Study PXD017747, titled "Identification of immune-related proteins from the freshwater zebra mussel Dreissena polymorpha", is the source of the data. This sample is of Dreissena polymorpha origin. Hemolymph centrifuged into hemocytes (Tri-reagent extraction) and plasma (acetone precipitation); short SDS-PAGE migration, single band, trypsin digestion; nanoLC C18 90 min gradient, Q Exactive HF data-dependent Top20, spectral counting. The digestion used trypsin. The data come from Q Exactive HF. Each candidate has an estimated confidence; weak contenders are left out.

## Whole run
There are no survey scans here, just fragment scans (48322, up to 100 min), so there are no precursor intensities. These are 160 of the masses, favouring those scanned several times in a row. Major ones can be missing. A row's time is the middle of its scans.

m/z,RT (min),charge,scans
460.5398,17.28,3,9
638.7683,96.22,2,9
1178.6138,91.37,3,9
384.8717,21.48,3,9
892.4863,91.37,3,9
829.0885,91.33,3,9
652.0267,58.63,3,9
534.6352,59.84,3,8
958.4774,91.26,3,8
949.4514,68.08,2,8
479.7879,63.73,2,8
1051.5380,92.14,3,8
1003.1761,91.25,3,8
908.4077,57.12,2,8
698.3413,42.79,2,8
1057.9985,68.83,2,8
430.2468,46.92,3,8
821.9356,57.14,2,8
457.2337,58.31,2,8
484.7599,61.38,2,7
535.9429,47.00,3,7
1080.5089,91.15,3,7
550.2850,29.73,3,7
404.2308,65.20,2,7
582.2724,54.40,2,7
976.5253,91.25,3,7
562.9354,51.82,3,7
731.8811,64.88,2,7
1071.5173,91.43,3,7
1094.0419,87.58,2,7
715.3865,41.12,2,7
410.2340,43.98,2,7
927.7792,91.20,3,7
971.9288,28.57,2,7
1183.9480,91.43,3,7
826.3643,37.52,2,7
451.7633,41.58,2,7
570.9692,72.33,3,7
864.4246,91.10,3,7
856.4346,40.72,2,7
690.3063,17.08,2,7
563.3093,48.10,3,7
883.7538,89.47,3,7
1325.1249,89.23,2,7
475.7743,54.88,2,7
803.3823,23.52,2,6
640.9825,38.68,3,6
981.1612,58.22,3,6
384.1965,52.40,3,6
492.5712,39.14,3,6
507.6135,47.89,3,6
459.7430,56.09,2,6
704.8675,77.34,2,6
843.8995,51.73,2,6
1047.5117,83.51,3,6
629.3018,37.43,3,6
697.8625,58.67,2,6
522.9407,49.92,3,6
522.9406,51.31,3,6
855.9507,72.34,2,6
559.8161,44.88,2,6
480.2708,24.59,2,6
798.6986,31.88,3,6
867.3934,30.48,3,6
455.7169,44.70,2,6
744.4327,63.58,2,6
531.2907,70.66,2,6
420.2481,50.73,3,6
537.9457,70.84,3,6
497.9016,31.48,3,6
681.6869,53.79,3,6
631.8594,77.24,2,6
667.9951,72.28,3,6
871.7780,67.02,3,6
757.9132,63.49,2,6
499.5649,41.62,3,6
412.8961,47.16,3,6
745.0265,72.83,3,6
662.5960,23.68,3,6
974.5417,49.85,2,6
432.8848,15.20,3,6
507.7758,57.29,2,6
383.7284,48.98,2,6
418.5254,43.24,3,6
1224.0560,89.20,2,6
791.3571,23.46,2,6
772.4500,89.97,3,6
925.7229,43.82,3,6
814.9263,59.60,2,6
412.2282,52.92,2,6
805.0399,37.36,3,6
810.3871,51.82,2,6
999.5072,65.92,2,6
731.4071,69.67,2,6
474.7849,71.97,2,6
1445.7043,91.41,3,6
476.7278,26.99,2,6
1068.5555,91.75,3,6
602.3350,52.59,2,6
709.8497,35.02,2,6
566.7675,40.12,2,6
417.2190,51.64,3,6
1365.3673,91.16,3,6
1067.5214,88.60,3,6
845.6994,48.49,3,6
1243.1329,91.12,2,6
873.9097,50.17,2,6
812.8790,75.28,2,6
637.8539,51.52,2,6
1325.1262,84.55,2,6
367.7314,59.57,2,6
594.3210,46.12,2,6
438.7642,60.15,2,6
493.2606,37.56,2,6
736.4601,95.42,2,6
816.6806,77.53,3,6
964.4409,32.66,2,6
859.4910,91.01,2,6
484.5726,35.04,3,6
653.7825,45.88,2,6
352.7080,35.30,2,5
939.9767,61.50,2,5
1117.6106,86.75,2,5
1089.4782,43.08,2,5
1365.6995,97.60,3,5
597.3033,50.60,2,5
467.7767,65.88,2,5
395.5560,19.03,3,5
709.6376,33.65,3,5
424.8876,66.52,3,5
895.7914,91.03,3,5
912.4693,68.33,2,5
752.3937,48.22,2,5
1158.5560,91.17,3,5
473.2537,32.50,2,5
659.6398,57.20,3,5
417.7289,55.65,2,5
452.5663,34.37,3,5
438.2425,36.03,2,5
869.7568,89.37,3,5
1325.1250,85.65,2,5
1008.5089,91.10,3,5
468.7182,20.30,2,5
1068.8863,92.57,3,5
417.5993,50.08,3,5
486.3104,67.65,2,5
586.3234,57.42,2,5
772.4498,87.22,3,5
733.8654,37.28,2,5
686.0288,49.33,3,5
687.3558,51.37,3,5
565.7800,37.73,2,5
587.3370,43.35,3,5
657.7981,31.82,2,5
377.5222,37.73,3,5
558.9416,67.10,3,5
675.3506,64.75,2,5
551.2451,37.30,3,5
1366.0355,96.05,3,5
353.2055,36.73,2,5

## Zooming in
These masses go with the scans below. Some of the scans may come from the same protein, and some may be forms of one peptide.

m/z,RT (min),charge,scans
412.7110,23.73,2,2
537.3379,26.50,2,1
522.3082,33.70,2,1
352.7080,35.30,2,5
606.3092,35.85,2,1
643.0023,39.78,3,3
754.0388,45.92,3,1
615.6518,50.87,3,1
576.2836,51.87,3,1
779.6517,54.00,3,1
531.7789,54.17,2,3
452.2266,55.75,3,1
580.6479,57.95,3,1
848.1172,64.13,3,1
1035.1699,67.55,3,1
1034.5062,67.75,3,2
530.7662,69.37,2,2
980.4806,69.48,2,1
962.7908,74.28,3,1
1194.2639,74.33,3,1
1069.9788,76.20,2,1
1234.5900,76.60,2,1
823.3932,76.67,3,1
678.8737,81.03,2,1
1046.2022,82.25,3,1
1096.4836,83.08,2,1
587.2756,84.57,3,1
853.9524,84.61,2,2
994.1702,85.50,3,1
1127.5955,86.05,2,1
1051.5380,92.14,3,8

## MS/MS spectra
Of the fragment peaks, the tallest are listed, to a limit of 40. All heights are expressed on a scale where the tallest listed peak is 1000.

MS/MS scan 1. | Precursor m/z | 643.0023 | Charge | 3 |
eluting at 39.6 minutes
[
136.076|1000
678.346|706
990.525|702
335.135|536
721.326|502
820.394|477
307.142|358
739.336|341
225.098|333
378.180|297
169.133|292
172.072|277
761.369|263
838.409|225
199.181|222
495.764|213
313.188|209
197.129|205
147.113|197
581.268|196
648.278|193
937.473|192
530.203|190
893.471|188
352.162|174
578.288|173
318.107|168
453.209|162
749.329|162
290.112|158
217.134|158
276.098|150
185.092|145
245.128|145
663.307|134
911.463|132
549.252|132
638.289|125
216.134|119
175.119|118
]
Peak labels:
y1 +K: 147.113
y6: 678.346
y8 +SK: 893.471
y9 +P: 990.525
y9^2: 495.764
b3 +(ac)-ATH: 352.162
b4 +T: 453.209
b5 +Q: 581.268
b6 +G: 638.289
b7 +T: 739.336
b8 +V: 838.409
b9 +V: 937.473
b7-18: 721.326
b8-18: 820.394
int. VP-28: 169.133
int. PS: 185.092
int. VP: 197.129
int. SK: 216.134
int. PF-28: 217.134
int. PF: 245.128
int. PSK: 313.188
Proposed sequence: (ac)-ATHTQGTVVPSKPFSAEK (prob. 0.99)
From: Annexin (DPMN_098065, A0A9D4R6A9)

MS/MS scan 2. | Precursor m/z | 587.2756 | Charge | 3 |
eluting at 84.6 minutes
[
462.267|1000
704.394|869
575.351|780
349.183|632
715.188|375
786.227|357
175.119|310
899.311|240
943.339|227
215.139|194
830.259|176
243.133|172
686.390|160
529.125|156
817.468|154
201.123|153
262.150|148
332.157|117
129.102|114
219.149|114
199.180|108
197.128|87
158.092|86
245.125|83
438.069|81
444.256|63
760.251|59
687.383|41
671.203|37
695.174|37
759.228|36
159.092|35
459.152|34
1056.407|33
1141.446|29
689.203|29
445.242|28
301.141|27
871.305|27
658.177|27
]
Peak labels:
y1 +R: 175.119
y2 +S: 262.150
y3 +S: 349.183
y4 +L: 462.267
y5 +I: 575.351
y6 +E: 704.394
y7 +I: 817.468
b7: 759.228
b8 +A: 830.259
b9 +L: 943.339
b10 +I: 1056.407
y1-17: 158.092
y2-17: 245.125
y3-17: 332.157
y4-18: 444.256
y4-17: 445.242
y6-18: 686.390
a2: 219.149
int. LS: 201.123
int. IE-28: 215.139
int. IE: 243.133
Proposed sequence: FVGTDEGALIEILSSR with an iron(III) ion in place of three protons (+52.911 Da) (unlocalised) (prob. 0.90)
From: Annexin (DPMN_098065, A0A9D4R6A9)

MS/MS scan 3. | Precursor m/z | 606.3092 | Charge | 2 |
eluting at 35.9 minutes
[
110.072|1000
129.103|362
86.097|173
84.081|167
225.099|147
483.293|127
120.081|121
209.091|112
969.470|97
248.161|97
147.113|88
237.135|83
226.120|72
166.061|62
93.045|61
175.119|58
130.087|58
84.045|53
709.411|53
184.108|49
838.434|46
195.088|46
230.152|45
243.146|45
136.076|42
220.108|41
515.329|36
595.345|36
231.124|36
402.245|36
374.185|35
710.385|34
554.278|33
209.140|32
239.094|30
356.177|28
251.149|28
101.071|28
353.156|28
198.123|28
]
Peak labels:
y1 +K: 147.113
y2 +T: 248.161
y5 +FSI: 595.345
y7 +QD: 838.434
y8 +M: 969.470
b2 +NK: 243.146
b3 +M: 374.185
y1-18: 129.103
y1-17: 130.087
y2-18: 230.152
b2-17: 226.120
b3-18: 356.177
Q-17 immonium: 84.045
K-17 immonium: 84.081
L/I immonium: 86.097
Q immonium: 101.071
F immonium: 120.081
Proposed sequence: NKMQDFSITK (prob. 0.99)
From: Vitellinogen open beta-sheet domain-containing protein (DPMN_105046, A0A9D4HE49)

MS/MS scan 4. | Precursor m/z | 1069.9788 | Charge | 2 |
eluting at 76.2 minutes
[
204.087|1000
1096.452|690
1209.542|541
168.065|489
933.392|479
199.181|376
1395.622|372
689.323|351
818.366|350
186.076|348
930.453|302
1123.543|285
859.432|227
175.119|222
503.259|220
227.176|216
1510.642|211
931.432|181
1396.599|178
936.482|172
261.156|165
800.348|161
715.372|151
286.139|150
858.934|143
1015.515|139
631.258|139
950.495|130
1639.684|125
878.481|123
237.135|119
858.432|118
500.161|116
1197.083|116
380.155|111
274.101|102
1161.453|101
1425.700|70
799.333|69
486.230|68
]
Peak labels:
y2 +NK: 261.156
y4 +NQ: 503.259
y6 +GE: 689.323
y7 +E: 818.366
y8 +D: 933.392
y9 +Y: 1096.452
y10 +L: 1209.542
y11 +W: 1395.622
y12 +D: 1510.642
y13 +E: 1639.684
b2 +LL: 227.176
y4-17: 486.230
y7-18: 800.348
a2: 199.181
int. LGD: 286.139
Proposed sequence: LLGDTEDWLYDEGENQNK (prob. 0.99)
From: Uncharacterized protein (DPMN_113168, A0A9D4KHY8)

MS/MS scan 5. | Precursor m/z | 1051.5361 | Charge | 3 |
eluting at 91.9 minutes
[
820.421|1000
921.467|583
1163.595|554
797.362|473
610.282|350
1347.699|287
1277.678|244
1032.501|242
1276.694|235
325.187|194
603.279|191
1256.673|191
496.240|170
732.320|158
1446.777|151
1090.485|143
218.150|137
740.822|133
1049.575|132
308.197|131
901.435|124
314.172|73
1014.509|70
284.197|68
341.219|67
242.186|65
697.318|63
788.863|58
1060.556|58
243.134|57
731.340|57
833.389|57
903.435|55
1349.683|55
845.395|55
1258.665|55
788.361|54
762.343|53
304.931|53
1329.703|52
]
Peak labels:
y2 +AK: 218.150
y4 +YD: 496.240
y5 +N: 610.282
y7 +PI: 820.421
y8 +T: 921.467
y10 +LE: 1163.595
y13 +VAL: 1446.777
b3 +AEL: 314.172
b6 +KC(cam)E: 731.340
b10: 1090.485
b13^2 +FEN: 740.822
b14^2 +L: 797.362
b16^2 +LV: 903.435
y9-18: 1032.501
y11-18: 1258.665
y12-18: 1329.703
b14-18^2: 788.361
b15-17^2: 845.395
int. LK: 242.186
int. EL: 243.134
int. LVA: 284.197
int. PIN: 325.187
int. NLL: 341.219
int. PINYD: 603.279
b14-18^2 iso1: 788.863
Proposed sequence: AELKC(cam)ETSGNFENLLVALLETPINYDAK (prob. 0.99)
From: Annexin (DPMN_098065, A0A9D4R6A9)

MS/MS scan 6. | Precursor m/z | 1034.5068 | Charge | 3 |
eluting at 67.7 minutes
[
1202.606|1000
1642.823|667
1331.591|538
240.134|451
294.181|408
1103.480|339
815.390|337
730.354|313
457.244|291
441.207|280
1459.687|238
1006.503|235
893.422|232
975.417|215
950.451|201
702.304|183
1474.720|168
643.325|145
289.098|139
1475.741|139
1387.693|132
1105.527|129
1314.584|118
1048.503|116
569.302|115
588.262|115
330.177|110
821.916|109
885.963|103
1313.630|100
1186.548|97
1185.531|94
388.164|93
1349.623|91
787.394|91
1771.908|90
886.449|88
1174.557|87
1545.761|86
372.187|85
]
Peak labels: no ion series assigned
Proposed sequence: none found

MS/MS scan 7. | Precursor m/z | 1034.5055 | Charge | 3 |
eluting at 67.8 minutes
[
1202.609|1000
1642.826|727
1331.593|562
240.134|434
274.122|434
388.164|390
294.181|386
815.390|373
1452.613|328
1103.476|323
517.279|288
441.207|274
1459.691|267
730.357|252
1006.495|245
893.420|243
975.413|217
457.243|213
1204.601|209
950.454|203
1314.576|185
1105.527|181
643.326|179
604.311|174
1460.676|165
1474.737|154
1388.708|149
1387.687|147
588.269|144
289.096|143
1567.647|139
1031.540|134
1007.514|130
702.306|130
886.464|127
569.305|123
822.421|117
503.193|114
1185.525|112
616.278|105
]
Peak labels: no ion series assigned
Proposed sequence: no peptide assigned

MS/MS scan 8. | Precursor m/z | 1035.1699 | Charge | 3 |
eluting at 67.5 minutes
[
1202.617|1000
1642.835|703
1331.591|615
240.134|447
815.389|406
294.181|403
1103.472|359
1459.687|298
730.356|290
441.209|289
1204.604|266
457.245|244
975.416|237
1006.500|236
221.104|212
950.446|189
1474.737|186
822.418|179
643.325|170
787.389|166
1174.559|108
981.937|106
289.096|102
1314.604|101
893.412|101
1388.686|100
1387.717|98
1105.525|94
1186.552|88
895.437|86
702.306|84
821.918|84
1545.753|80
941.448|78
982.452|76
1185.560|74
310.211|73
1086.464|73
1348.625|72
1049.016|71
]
Peak labels: no ion series assigned
Proposed sequence: no peptide assigned

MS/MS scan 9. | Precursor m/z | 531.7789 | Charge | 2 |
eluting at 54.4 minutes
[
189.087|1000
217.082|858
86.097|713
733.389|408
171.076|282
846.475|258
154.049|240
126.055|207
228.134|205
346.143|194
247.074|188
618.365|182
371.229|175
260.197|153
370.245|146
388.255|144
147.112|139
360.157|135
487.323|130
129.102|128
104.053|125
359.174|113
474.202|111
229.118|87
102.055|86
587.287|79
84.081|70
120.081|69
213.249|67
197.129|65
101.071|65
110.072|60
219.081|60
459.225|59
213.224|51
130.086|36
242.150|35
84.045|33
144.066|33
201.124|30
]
Peak labels:
y1 +K: 147.112
y2 +I: 260.197
y3 +Q: 388.255
y4 +V: 487.323
y5 +M: 618.365
y6 +D: 733.389
y7 +I: 846.475
b2 +SE: 217.082
y1-18: 129.102
y1-17: 130.086
y3-18: 370.245
y3-17: 371.229
a2: 189.087
int. ID-28: 201.124
int. DM-28: 219.081
int. VQ: 228.134
int. ID: 229.118
int. QI: 242.150
int. DM: 247.074
int. DMV: 346.143
int. MVQ: 359.174
int. IDM: 360.157
int. IDMV: 459.225
int. DMVQ: 474.202
E-18 immonium: 84.045
K-17 immonium: 84.081
L/I immonium: 86.097
Q immonium: 101.071
E immonium: 102.055
M immonium: 104.053
Proposed sequence: SEIDMVQIK (prob. 0.99)
From: Annexin (DPMN_098065, A0A9D4R6A9)

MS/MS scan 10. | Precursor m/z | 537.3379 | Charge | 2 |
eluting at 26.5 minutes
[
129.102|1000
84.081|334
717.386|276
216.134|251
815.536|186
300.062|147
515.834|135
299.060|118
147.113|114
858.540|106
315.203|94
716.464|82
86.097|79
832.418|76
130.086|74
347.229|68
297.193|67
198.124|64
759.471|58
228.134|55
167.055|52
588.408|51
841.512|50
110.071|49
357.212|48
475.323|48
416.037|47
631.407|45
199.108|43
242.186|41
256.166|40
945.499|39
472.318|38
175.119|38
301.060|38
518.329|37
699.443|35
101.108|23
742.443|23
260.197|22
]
Peak labels:
y1 +K: 147.113
y2 +I: 260.197
y3 +S: 347.229
y4 +K(carb): 518.329
y5 +I: 631.407
y6 +Q: 759.471
y7 +V: 858.540
b2 +SK: 216.134
b3 +V: 315.203
y1-18: 129.102
y1-17: 130.086
y2-18: 242.186
y6-17: 742.443
y7-17: 841.512
b2-18: 198.124
b2-17: 199.108
b3-18: 297.193
K-17 immonium: 84.081
L/I immonium: 86.097
K immonium: 101.108
Proposed sequence: SKVQIK(carb)SIK (prob. 0.75) or another sequence or form (prob. 0.25)
From: Annexin (DPMN_098065, A0A9D4R6A9), if the peptide is right

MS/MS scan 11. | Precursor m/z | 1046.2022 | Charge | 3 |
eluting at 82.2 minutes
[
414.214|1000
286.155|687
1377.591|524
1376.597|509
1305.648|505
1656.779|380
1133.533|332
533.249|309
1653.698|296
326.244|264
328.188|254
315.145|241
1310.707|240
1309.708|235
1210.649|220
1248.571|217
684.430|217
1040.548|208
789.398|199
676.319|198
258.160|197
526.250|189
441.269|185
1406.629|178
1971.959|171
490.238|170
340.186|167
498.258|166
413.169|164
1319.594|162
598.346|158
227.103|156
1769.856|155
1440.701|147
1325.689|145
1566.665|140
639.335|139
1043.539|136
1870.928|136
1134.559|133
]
Peak labels:
y5: 598.346
y9: 1040.548
y11 +AV: 1210.649
y12 +D: 1325.689
y13 +D: 1440.701
y15 +TD: 1656.779
y16 +I: 1769.856
y17 +T: 1870.928
y18 +T: 1971.959
y24^2: 1305.648
b2 +VW: 286.155
b3 +Q: 414.214
a2: 258.160
int. PE: 227.103
int. WQ: 315.145
int. IPE: 340.186
int. PEEG: 413.169
int. PEEGI: 526.250
int. PEEGIL: 639.335
Proposed sequence: VWQIPEEGILTTITDDDAVAELEGHTKR (prob. 0.90)
From: Coronin (DPMN_178952, A0A9D4EDQ1)

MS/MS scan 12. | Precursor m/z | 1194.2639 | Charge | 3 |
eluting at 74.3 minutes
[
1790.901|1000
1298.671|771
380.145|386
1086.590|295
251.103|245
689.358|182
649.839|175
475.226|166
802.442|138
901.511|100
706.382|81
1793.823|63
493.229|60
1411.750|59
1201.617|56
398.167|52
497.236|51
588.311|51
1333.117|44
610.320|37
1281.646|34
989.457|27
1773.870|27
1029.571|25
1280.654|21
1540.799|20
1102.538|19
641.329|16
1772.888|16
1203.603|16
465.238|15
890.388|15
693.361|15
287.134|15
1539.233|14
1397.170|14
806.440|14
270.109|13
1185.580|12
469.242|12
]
Peak labels: no ion series assigned
Proposed sequence: no confident match

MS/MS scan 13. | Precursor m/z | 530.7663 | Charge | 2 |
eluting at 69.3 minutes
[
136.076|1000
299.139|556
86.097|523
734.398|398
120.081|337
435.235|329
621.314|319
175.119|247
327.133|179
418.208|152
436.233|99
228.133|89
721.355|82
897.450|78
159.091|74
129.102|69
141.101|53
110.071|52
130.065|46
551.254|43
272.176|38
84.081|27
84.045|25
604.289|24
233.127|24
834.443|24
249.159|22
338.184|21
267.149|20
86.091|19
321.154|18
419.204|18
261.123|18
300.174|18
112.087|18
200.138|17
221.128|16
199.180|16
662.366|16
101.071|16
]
Peak labels: no ion series assigned
Proposed sequence: none found

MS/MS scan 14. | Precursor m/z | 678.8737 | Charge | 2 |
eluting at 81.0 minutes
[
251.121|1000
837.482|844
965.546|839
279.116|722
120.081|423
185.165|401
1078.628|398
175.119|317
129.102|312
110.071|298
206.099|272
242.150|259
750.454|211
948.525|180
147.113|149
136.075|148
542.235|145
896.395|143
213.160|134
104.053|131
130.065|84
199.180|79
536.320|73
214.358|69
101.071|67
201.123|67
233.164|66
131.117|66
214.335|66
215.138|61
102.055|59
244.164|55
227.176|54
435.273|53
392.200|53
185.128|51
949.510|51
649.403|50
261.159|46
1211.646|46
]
Peak labels:
y1 +R: 175.119
y3 +FL: 435.273
y4 +T: 536.320
y5 +L: 649.403
y6 +T: 750.454
y7 +S: 837.482
y8 +Q: 965.546
y9 +I: 1078.628
b2 +MF: 279.116
b3 +I: 392.200
y8-17: 948.525
a2: 251.121
int. TL: 215.138
int. FI-28: 233.164
int. IQ: 242.150
int. FI: 261.159
Q immonium: 101.071
M immonium: 104.053
F immonium: 120.081
Proposed sequence: MFIQSTLTFLR (prob. 0.99)
From: Chitinase (DPMN_170692, A0A9D4DZV5)

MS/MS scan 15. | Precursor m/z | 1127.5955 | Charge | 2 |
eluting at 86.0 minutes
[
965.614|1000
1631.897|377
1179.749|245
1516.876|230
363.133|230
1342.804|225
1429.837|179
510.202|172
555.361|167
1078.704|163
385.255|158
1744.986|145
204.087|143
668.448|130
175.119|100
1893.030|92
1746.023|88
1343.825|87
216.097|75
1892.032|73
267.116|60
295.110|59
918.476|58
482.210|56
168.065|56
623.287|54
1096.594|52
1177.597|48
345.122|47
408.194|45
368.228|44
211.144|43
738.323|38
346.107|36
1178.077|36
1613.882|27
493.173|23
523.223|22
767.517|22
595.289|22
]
Peak labels:
y1 +R: 175.119
y3 +PL: 385.255
y5 +GL: 555.361
y6 +I: 668.448
y7 +V: 767.517
y9 +PT: 965.614
y10 +I: 1078.704
y11 +T: 1179.749
y12 +Y: 1342.804
y13 +S: 1429.837
y14 +S: 1516.876
y15 +D: 1631.897
y16 +I: 1744.986
y17 +F: 1892.032
b2 +NT: 216.097
b3 +M(ox): 363.133
b4 +F: 510.202
b5 +I: 623.287
b6 +D: 738.323
y3-17: 368.228
y15-18: 1613.882
b3-18: 345.122
b3-17: 346.107
b4-17: 493.173
a4: 482.210
a5: 595.289
int. IP: 211.144
int. M(ox)F-28: 267.116
int. M(ox)F: 295.110
int. M(ox)FI: 408.194
int. M(ox)FID: 523.223
y17 iso1: 1893.030
Proposed sequence: NTM(ox)FIDSSYTIPTVIGLPLR (prob. 0.99)
From: Vitellinogen open beta-sheet domain-containing protein (DPMN_105046, A0A9D4HE49)

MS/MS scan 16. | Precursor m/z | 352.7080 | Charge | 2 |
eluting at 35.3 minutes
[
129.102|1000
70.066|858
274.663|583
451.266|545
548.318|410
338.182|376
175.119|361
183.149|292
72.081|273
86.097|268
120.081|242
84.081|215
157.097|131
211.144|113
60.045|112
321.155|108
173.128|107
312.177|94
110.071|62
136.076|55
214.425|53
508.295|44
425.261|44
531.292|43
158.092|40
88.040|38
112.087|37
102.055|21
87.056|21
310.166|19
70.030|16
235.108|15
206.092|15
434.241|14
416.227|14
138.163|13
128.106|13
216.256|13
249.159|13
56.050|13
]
Peak labels: no ion series assigned
Proposed sequence: no reliable match

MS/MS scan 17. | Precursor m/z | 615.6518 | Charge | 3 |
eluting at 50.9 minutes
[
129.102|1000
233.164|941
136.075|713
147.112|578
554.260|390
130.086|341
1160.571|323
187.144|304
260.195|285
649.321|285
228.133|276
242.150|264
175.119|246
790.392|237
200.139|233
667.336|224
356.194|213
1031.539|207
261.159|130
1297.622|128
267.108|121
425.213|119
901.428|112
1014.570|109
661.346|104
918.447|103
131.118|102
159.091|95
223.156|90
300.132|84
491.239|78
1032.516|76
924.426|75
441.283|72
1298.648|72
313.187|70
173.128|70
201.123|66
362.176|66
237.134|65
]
Peak labels:
y1 +K: 147.112
y2 +I: 260.195
y6: 661.346
y7 +E: 790.392
y8 +Q: 918.447
y9 +I: 1031.539
y10 +E: 1160.571
y11 +H: 1297.622
y11^2: 649.321
b2 +LF: 261.159
y1-18: 129.102
y1-17: 130.086
y4-17^2: 201.123
y8-17: 901.428
a2: 233.164
int. VH: 237.134
int. IQ: 242.150
int. HE: 267.108
int. STVH: 425.213
Proposed sequence: LFSTVHEIQEENSAIK (prob. 0.99)
From: Uncharacterized protein (DPMN_063415, A0A9D4HL40)

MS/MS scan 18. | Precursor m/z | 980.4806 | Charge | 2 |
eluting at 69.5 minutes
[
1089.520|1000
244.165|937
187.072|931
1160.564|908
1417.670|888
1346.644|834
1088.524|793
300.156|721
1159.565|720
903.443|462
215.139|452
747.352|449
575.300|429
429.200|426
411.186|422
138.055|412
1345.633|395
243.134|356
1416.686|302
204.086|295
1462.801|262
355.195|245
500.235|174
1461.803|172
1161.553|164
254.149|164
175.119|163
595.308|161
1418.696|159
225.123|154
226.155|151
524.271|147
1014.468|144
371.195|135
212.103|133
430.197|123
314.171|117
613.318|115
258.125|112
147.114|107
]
Peak labels: no ion series assigned
Proposed sequence: none found

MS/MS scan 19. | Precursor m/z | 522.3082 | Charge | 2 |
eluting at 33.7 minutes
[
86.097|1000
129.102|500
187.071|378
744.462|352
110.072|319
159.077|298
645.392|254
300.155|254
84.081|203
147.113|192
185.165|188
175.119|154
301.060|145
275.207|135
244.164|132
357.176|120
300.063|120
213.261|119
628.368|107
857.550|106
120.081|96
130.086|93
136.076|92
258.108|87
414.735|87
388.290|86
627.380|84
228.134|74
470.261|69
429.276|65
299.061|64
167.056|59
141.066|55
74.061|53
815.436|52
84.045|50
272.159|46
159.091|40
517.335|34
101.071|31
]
Peak labels:
y1 +K: 147.113
y2 +K: 275.207
y3 +I: 388.290
y4 +E: 517.335
y5 +Q: 645.392
y6 +V: 744.462
y7 +L: 857.550
y7^2: 429.276
b2 +DA: 187.071
b3 +L: 300.155
y1-18: 129.102
y1-17: 130.086
y5-18: 627.380
y5-17: 628.368
a2: 159.077
a3: 272.159
int. VQ: 228.134
int. QE: 258.108
int. VQE: 357.176
int. LVQE: 470.261
E-18 immonium: 84.045
K-17 immonium: 84.081
L/I immonium: 86.097
Q immonium: 101.071
Proposed sequence: DALVQEIKK (prob. 0.99)
From: histidine--tRNA ligase (DPMN_108081, A0A9D4K8E4)

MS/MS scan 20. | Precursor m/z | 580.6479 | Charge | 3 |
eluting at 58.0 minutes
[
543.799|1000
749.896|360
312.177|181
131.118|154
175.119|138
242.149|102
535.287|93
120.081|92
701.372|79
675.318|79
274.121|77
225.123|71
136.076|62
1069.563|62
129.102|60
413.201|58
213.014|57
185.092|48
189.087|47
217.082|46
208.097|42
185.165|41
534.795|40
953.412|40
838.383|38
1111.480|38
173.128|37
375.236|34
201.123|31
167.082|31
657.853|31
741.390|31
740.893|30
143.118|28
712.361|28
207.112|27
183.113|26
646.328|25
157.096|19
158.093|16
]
Peak labels:
y1 +R: 175.119
y3 +LS: 375.236
y9^2: 543.799
y11^2 +LD: 657.853
y12^2 +S: 701.372
y13^2 +P: 749.896
b2 +IQ: 242.149
y1-17: 158.093
y9-17: 1069.563
y9-18^2: 534.795
y9-17^2: 535.287
y13-18^2: 740.893
y13-17^2: 741.390
b2-17: 225.123
int. PS-28: 157.096
int. PS-18: 167.082
int. SL-28: 173.128
int. SL-18: 183.113
int. PS: 185.092
int. SL: 201.123
int. PSLD: 413.201
int. PSLREE: 712.361
Proposed sequence: IQPSLDPSLREELSR (prob. 0.90)
From: glycogenin glucosyltransferase (DPMN_139756, A0A9D4G6B5)

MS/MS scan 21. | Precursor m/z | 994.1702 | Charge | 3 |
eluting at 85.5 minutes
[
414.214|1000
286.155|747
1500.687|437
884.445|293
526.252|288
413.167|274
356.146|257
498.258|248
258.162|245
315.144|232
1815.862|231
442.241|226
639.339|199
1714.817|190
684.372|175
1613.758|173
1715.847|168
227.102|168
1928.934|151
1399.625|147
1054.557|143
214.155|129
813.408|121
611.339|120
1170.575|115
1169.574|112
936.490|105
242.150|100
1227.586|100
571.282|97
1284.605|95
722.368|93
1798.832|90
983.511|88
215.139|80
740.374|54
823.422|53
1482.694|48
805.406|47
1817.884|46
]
Against scan 11, this peptide measures about 156.10 Da lighter. The peaks in common include scan 11's b2 and b3. Shifted by that mass: that scan's y5 to 442.241 (y4 here), y9 to 884.445 (y8 here), y11 to 1054.557 (y10 here), y12 to 1169.574 (y11 here), y13 to 1284.605 (y12 here).
Peak labels:
y4: 442.241
y5 +E: 571.282
y6 +L: 684.372
y7 +E: 813.408
y8 +A: 884.445
y9 +V: 983.511
y10 +A: 1054.557
y11 +D: 1169.574
y12 +D: 1284.605
y13 +D: 1399.625
y14 +T: 1500.687
y15 +I: 1613.758
y16 +T: 1714.817
y17 +T: 1815.862
y18 +L: 1928.934
y23^2: 1227.586
b2 +VW: 286.155
b3 +Q: 414.214
y14-18: 1482.694
y17-17: 1798.832
y22-17^2: 1170.575
a2: 258.162
int. QI-28: 214.155
int. LT: 215.139
int. PE: 227.102
int. QI: 242.150
int. WQ: 315.144
int. PEE: 356.146
int. PEEG: 413.167
int. PEEGI: 526.252
Proposed sequence: VWQIPEEGILTTITDDDAVAELEGHTK (prob. 0.90)
From: Coronin (DPMN_178952, A0A9D4EDQ1)

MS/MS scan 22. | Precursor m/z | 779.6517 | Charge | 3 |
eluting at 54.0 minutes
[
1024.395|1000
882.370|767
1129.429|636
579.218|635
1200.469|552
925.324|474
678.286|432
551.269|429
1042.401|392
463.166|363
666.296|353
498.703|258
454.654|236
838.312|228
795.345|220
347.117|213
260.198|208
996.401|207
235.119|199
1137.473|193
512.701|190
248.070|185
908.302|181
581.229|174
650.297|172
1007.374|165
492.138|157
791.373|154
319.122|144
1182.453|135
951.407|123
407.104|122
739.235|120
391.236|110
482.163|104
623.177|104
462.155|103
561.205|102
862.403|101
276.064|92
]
Peak labels:
y2 +IK: 260.198
y3 +M: 391.236
y4 +C(cam): 551.269
y5 +D: 666.296
y6 +E: 795.345
y7 +S: 882.370
y8 +C(cam): 1042.401
y9 +S: 1129.429
y10 +A: 1200.469
b2 +WC(cam): 347.117
b4 +PH: 581.229
b7 +NDD: 925.324
b7^2: 463.166
b8 +V: 1024.395
b8^2: 512.701
b9 +I: 1137.473
y10-18: 1182.453
b7-17: 908.302
b7-17^2: 454.654
b8-17: 1007.374
a2: 319.122
a8: 996.401
int. PH: 235.119
int. SC(cam): 248.070
int. DC(cam): 276.064
int. DC(cam)M: 407.104
int. HNDD: 482.163
int. C(cam)SED: 492.138
int. PHNDD: 579.218
int. PHNDDV: 678.286
Proposed sequence: WC(cam)PHNDDVIASC(cam)SEDC(cam)MIK (prob. 0.99)
From: Coronin (DPMN_178952, A0A9D4EDQ1)

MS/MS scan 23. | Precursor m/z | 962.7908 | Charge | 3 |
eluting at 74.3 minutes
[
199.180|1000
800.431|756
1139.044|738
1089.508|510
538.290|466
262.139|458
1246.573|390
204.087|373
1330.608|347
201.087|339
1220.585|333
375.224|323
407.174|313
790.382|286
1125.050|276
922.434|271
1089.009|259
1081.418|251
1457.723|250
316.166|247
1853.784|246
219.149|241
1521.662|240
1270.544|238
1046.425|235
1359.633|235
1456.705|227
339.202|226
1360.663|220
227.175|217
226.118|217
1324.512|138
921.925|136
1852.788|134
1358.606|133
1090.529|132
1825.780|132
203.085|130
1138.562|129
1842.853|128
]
Peak labels:
y2 +DK: 262.139
y3 +I: 375.224
y4 +Y: 538.290
y15: 1842.853
y15^2: 921.925
b2 +LL: 227.175
a2: 199.180
y15^2 iso1: 922.434
Proposed sequence: LLGDTEDWLYDEGENQNKQVYIDK with an M+1 precursor (prob. 0.60) or another sequence or form (prob. 0.40)
From: Uncharacterized protein (DPMN_113168, A0A9D4KHY8), if the peptide is right

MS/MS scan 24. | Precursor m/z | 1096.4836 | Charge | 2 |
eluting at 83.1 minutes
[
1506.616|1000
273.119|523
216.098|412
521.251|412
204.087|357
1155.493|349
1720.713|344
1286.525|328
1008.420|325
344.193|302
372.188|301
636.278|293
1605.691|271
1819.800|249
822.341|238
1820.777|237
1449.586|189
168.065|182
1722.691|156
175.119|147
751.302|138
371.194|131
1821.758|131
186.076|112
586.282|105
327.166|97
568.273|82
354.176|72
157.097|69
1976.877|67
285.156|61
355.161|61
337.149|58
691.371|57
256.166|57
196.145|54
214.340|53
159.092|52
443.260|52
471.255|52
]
Peak labels: no ion series assigned
Proposed sequence: no reliable match

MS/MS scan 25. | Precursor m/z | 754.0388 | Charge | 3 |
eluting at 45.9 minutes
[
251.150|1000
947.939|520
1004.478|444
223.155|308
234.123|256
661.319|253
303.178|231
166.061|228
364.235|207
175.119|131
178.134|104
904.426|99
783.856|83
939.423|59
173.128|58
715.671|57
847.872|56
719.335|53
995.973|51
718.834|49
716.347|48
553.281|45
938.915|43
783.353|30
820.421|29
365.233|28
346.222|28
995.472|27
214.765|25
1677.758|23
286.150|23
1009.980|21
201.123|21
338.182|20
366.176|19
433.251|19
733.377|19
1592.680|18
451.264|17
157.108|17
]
Peak labels: no ion series assigned
Proposed sequence: no peptide assigned

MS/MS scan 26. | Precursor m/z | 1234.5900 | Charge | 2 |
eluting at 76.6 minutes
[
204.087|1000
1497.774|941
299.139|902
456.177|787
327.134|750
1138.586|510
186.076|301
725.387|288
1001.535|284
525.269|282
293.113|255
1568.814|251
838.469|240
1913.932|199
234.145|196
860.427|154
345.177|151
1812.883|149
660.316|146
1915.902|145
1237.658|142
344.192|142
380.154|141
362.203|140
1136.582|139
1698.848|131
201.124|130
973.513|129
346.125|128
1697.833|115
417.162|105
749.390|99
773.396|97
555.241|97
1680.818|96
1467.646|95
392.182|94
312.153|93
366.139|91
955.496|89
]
Peak labels:
y2 +SK: 234.145
y3 +Q: 362.203
y4 +Y: 525.269
y6 +SL: 725.387
y7 +L: 838.469
y8 +Y: 1001.535
y9 +H: 1138.586
y10 +V: 1237.658
y12 +PY: 1497.774
y12^2: 749.390
y13 +A: 1568.814
y15 +DE: 1812.883
y16 +T: 1913.932
b2 +YY: 327.134
b3 +E: 456.177
b4 +V: 555.241
b12: 1467.646
y3-18: 344.192
y3-17: 345.177
y14-17: 1680.818
a2: 299.139
int. VT: 201.124
int. YE: 293.113
int. TDE: 346.125
int. YEV: 392.182
int. TDEA: 417.162
int. PYVHY: 660.316
int. PYVHYL: 773.396
Proposed sequence: YYEVTDEAPYVHYLSLYQSK (prob. 0.99)
From: Coronin (DPMN_178952, A0A9D4EDQ1)

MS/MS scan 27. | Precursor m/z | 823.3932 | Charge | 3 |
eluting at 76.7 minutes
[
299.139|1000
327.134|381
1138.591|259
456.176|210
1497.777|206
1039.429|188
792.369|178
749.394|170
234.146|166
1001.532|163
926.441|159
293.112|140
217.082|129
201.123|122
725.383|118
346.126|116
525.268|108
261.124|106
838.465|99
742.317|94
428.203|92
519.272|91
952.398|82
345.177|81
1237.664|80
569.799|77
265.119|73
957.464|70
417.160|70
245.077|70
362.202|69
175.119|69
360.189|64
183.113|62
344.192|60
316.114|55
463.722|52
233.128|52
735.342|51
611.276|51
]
Same neutral mass as scan 26, in a different charge state and at about the same time. The peaks in common include that scan's y4, y6, y7, y8, y9, y10, y12 and y12^2.
Peak labels:
y2 +SK: 234.146
y3 +Q: 362.202
y4 +Y: 525.268
y6 +SL: 725.383
y7 +L: 838.465
y8 +Y: 1001.532
y9 +H: 1138.591
y9^2: 569.799
y10 +V: 1237.664
y12 +PY: 1497.777
y12^2: 749.394
y16^2: 957.464
b2 +YY: 327.134
b3 +E: 456.176
y3-18: 344.192
y3-17: 345.177
a2: 299.139
int. VT-18: 183.113
int. VT: 201.123
int. TD: 217.082
int. PY-28: 233.128
int. DE: 245.077
int. PY: 261.124
int. YE-28: 265.119
int. YE: 293.112
int. DEA: 316.114
int. TDE: 346.126
int. TDEA: 417.160
Proposed sequence: YYEVTDEAPYVHYLSLYQSK (prob. 0.99)
From: Coronin (DPMN_178952, A0A9D4EDQ1)

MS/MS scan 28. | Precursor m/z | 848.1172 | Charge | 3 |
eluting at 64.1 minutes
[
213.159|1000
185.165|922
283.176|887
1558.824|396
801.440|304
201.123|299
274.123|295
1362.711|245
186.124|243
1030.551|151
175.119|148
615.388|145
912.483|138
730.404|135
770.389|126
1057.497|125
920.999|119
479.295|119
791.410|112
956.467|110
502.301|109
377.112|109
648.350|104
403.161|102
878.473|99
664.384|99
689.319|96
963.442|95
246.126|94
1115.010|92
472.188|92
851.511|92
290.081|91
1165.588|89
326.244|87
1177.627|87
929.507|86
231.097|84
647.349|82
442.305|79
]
Peak labels:
y4: 502.301
y5 +L: 615.388
y6 +D: 730.404
y7 +A: 801.440
y8 +Q: 929.507
y9 +T: 1030.551
y10 +F: 1177.627
y12 +GQ: 1362.711
y14 +PV: 1558.824
y17^2 +PGK: 920.999
y21^2: 1165.588
b2 +IV: 213.159
b3 +L: 326.244
y8-17: 912.483
a2: 185.165
int. GK: 186.124
int. LC(cam)-28: 246.126
int. LC(cam): 274.123
int. PGK: 283.176
int. C(cam)E: 290.081
int. C(cam)ES: 377.112
int. PGKPV: 479.295
Proposed sequence: IVLC(cam)ESPGKPVGQFTQADLNQIK (prob. 0.99)
From: FRAS1-related extracellular matrix protein N-terminal domain-containing protein (DPMN_103796, A0A9D4H6L4)

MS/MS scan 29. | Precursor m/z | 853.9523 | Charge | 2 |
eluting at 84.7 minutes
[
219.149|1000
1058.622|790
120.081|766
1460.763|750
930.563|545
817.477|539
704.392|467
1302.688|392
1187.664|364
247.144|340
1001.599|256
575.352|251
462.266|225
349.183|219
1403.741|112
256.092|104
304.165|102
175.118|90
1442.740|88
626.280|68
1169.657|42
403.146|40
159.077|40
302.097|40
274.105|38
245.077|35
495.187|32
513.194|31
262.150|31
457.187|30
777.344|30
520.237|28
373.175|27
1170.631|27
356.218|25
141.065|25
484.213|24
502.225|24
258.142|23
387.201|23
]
Relative to scan 2, the neutral mass is about 52.91 Da lighter. Shared peaks include scan 2's y1, y2, y3, y4, y5, y6 and y7. Moved by the same mass: that scan's b8 to 777.344.
Peak labels:
y1 +R: 175.118
y2 +S: 262.150
y3 +S: 349.183
y4 +L: 462.266
y5 +I: 575.352
y6 +E: 704.392
y7 +I: 817.477
y8 +L: 930.563
y9 +A: 1001.599
y10 +G: 1058.622
y11 +E: 1187.664
y12 +D: 1302.688
y13 +T: 1403.741
y14 +G: 1460.763
b2 +FV: 247.144
b3 +G: 304.165
b5 +TD: 520.237
b8 +EGA: 777.344
y11-18: 1169.657
y11-17: 1170.631
y14-18: 1442.740
b4-18: 387.201
b5-18: 502.225
a2: 219.149
int. GT-18: 141.065
int. GT: 159.077
int. DE: 245.077
int. GTD-18: 256.092
int. GTD: 274.105
int. DEG: 302.097
int. LIE: 356.218
int. VGTD: 373.175
int. GTDE: 403.146
F immonium: 120.081
Proposed sequence: FVGTDEGALIEILSSR (prob. 0.99)
From: Annexin (DPMN_098065, A0A9D4R6A9)

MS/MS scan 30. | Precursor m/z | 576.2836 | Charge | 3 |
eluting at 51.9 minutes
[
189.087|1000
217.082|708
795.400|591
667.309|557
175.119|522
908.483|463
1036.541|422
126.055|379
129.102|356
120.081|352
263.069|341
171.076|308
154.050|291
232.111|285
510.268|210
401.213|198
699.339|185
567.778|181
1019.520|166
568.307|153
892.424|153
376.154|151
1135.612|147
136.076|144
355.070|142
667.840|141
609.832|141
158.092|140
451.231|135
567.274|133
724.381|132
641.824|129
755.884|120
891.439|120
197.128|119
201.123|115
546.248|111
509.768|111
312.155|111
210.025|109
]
Peak labels:
y1 +R: 175.119
y3 +FE: 451.231
y5 +SE: 667.309
y6 +K: 795.400
y7 +I: 908.483
y8 +Q: 1036.541
y9 +V: 1135.612
y9^2: 568.307
y10^2 +M(ox): 641.824
y11^2 +D: 699.339
y12^2 +I: 755.884
b2 +SE: 217.082
y1-17: 158.092
y8-17: 1019.520
y8-18^2: 509.768
b3-18: 312.155
a2: 189.087
int. DM(ox): 263.069
int. IDM(ox): 376.154
F immonium: 120.081
Proposed sequence: SEIDM(ox)VQIKSEFER (prob. 0.99)
From: Annexin (DPMN_098065, A0A9D4R6A9)

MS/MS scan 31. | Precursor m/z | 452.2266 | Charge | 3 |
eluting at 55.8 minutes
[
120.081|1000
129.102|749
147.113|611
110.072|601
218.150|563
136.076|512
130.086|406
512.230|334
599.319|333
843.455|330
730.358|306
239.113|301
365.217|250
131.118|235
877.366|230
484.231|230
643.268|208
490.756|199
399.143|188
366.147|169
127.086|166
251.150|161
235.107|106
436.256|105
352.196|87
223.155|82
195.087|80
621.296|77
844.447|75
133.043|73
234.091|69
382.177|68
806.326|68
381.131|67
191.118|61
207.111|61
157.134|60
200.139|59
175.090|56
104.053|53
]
Peak labels:
y1 +K: 147.113
y2 +A: 218.150
y3 +F: 365.217
y4 +A: 436.256
y5 +Y: 599.319
y6 +M: 730.358
y8^2 +HL: 490.756
y10^2 +C(cam)T: 621.296
b4: 512.230
y1-18: 129.102
y1-17: 130.086
y2-18: 200.139
a4: 484.231
int. HL-28: 223.155
int. YA: 235.107
int. TH: 239.113
int. HL: 251.150
int. THL: 352.196
int. MYA: 366.147
int. YAF: 382.177
int. C(cam)TH: 399.143
M immonium: 104.053
H immonium: 110.072
F immonium: 120.081
C(cam) immonium: 133.043
Y immonium: 136.076
Proposed sequence: LC(cam)THLMYAFAK (prob. 0.99)
From: Chitinase (DPMN_170692, A0A9D4DZV5)

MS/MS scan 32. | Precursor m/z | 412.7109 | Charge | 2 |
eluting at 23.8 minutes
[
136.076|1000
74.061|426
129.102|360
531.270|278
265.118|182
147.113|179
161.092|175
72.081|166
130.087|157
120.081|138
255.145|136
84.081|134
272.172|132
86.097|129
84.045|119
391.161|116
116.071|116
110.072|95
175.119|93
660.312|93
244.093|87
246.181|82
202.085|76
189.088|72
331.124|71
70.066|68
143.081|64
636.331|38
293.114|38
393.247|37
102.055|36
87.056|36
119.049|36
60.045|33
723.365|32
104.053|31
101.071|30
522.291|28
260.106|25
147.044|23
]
Peak labels:
y1 +K: 147.113
y2 +V: 246.181
y3 +F: 393.247
y4 +E: 522.291
y5 +N: 636.331
y6 +S: 723.365
b2 +TS: 189.088
y1-18: 129.102
y1-17: 130.087
a1: 74.061
a2: 161.092
int. SNE: 331.124
int. NEF: 391.161
S immonium: 60.045
V immonium: 72.081
E-18 immonium: 84.045
K-17 immonium: 84.081
N immonium: 87.056
E immonium: 102.055
F immonium: 120.081
Proposed sequence: TSNEFVK (prob. 0.99)
From: Uncharacterized protein (DPMN_063415, A0A9D4HL40)

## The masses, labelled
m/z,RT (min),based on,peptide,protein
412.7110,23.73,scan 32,TSNEFVK,Uncharacterized protein (A0A9D4HL40)
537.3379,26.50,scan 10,SKVQIK(carb)SIK (uncertain),"Annexin (A0A9D4R6A9), if the peptide is right"
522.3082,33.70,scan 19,DALVQEIKK,histidine--tRNA ligase (A0A9D4K8E4)
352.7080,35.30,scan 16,no label,-
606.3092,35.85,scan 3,NKMQDFSITK,Vitellinogen open beta-sheet domain-containing protein (A0A9D4HE49)
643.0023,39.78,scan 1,(ac)-ATHTQGTVVPSKPFSAEK,Annexin (A0A9D4R6A9)
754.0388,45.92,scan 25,no label,-
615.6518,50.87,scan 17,LFSTVHEIQEENSAIK,Uncharacterized protein (A0A9D4HL40)
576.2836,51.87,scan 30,SEIDM(ox)VQIKSEFER,Annexin (A0A9D4R6A9)
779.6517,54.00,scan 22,WC(cam)PHNDDVIASC(cam)SEDC(cam)MIK,Coronin (A0A9D4EDQ1)
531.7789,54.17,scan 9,SEIDMVQIK,Annexin (A0A9D4R6A9)
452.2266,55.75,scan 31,LC(cam)THLMYAFAK,Chitinase (A0A9D4DZV5)
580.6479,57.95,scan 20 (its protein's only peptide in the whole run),IQPSLDPSLREELSR,glycogenin glucosyltransferase (A0A9D4G6B5) (rests on one peptide)
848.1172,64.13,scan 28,IVLC(cam)ESPGKPVGQFTQADLNQIK,FRAS1-related extracellular matrix protein N-terminal domain-containing protein (A0A9D4H6L4)
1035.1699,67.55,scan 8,no label,-
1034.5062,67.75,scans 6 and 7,no label,-
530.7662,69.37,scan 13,no label,-
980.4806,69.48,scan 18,no label,-
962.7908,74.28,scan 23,LLGDTEDWLYDEGENQNKQVYIDK with an M+1 precursor (uncertain),"Uncharacterized protein (A0A9D4KHY8), if the peptide is right"
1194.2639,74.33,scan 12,no label,-
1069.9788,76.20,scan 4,LLGDTEDWLYDEGENQNK,Uncharacterized protein (A0A9D4KHY8)
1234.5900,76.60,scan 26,YYEVTDEAPYVHYLSLYQSK,Coronin (A0A9D4EDQ1)
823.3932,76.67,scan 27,YYEVTDEAPYVHYLSLYQSK,Coronin (A0A9D4EDQ1)
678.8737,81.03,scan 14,MFIQSTLTFLR,Chitinase (A0A9D4DZV5)
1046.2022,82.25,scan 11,VWQIPEEGILTTITDDDAVAELEGHTKR,Coronin (A0A9D4EDQ1)
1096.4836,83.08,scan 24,no label,-
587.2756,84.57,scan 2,FVGTDEGALIEILSSR + an iron(III) ion in place of three protons (+52.911 Da) (site open),Annexin (A0A9D4R6A9)
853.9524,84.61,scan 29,FVGTDEGALIEILSSR,Annexin (A0A9D4R6A9)
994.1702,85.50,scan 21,VWQIPEEGILTTITDDDAVAELEGHTK,Coronin (A0A9D4EDQ1)
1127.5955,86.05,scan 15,NTM(ox)FIDSSYTIPTVIGLPLR,Vitellinogen open beta-sheet domain-containing protein (A0A9D4HE49)
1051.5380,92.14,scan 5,AELKC(cam)ETSGNFENLLVALLETPINYDAK,Annexin (A0A9D4R6A9)

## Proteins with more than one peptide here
- Scans 1, 2, 5, 9, 29 and 30: 5 peptides of Annexin (DPMN_098065, A0A9D4R6A9). These scans cover residues 11-28, 76-103, 111-126 and 286-299 of its 328 residues. Scan 10 may belong here too.
- Scans 3 and 15: 2 peptides of Vitellinogen open beta-sheet domain-containing protein (DPMN_105046, A0A9D4HE49). These scans cover residues 38-67 of its 103 residues.
- Scans 11, 21, 22, 26 and 27: 4 peptides of Coronin (DPMN_178952, A0A9D4EDQ1). These scans cover residues 88-134 and 291-310 of its 561 residues.
- Scans 14 and 31: 2 peptides of Chitinase (DPMN_170692, A0A9D4DZV5). These scans cover residues 60-70 and 128-138 of its 489 residues.
- Scans 17 and 32: 2 peptides of Uncharacterized protein (DPMN_063415, A0A9D4HL40). These scans cover residues 112-127 and 129-135 of its 260 residues.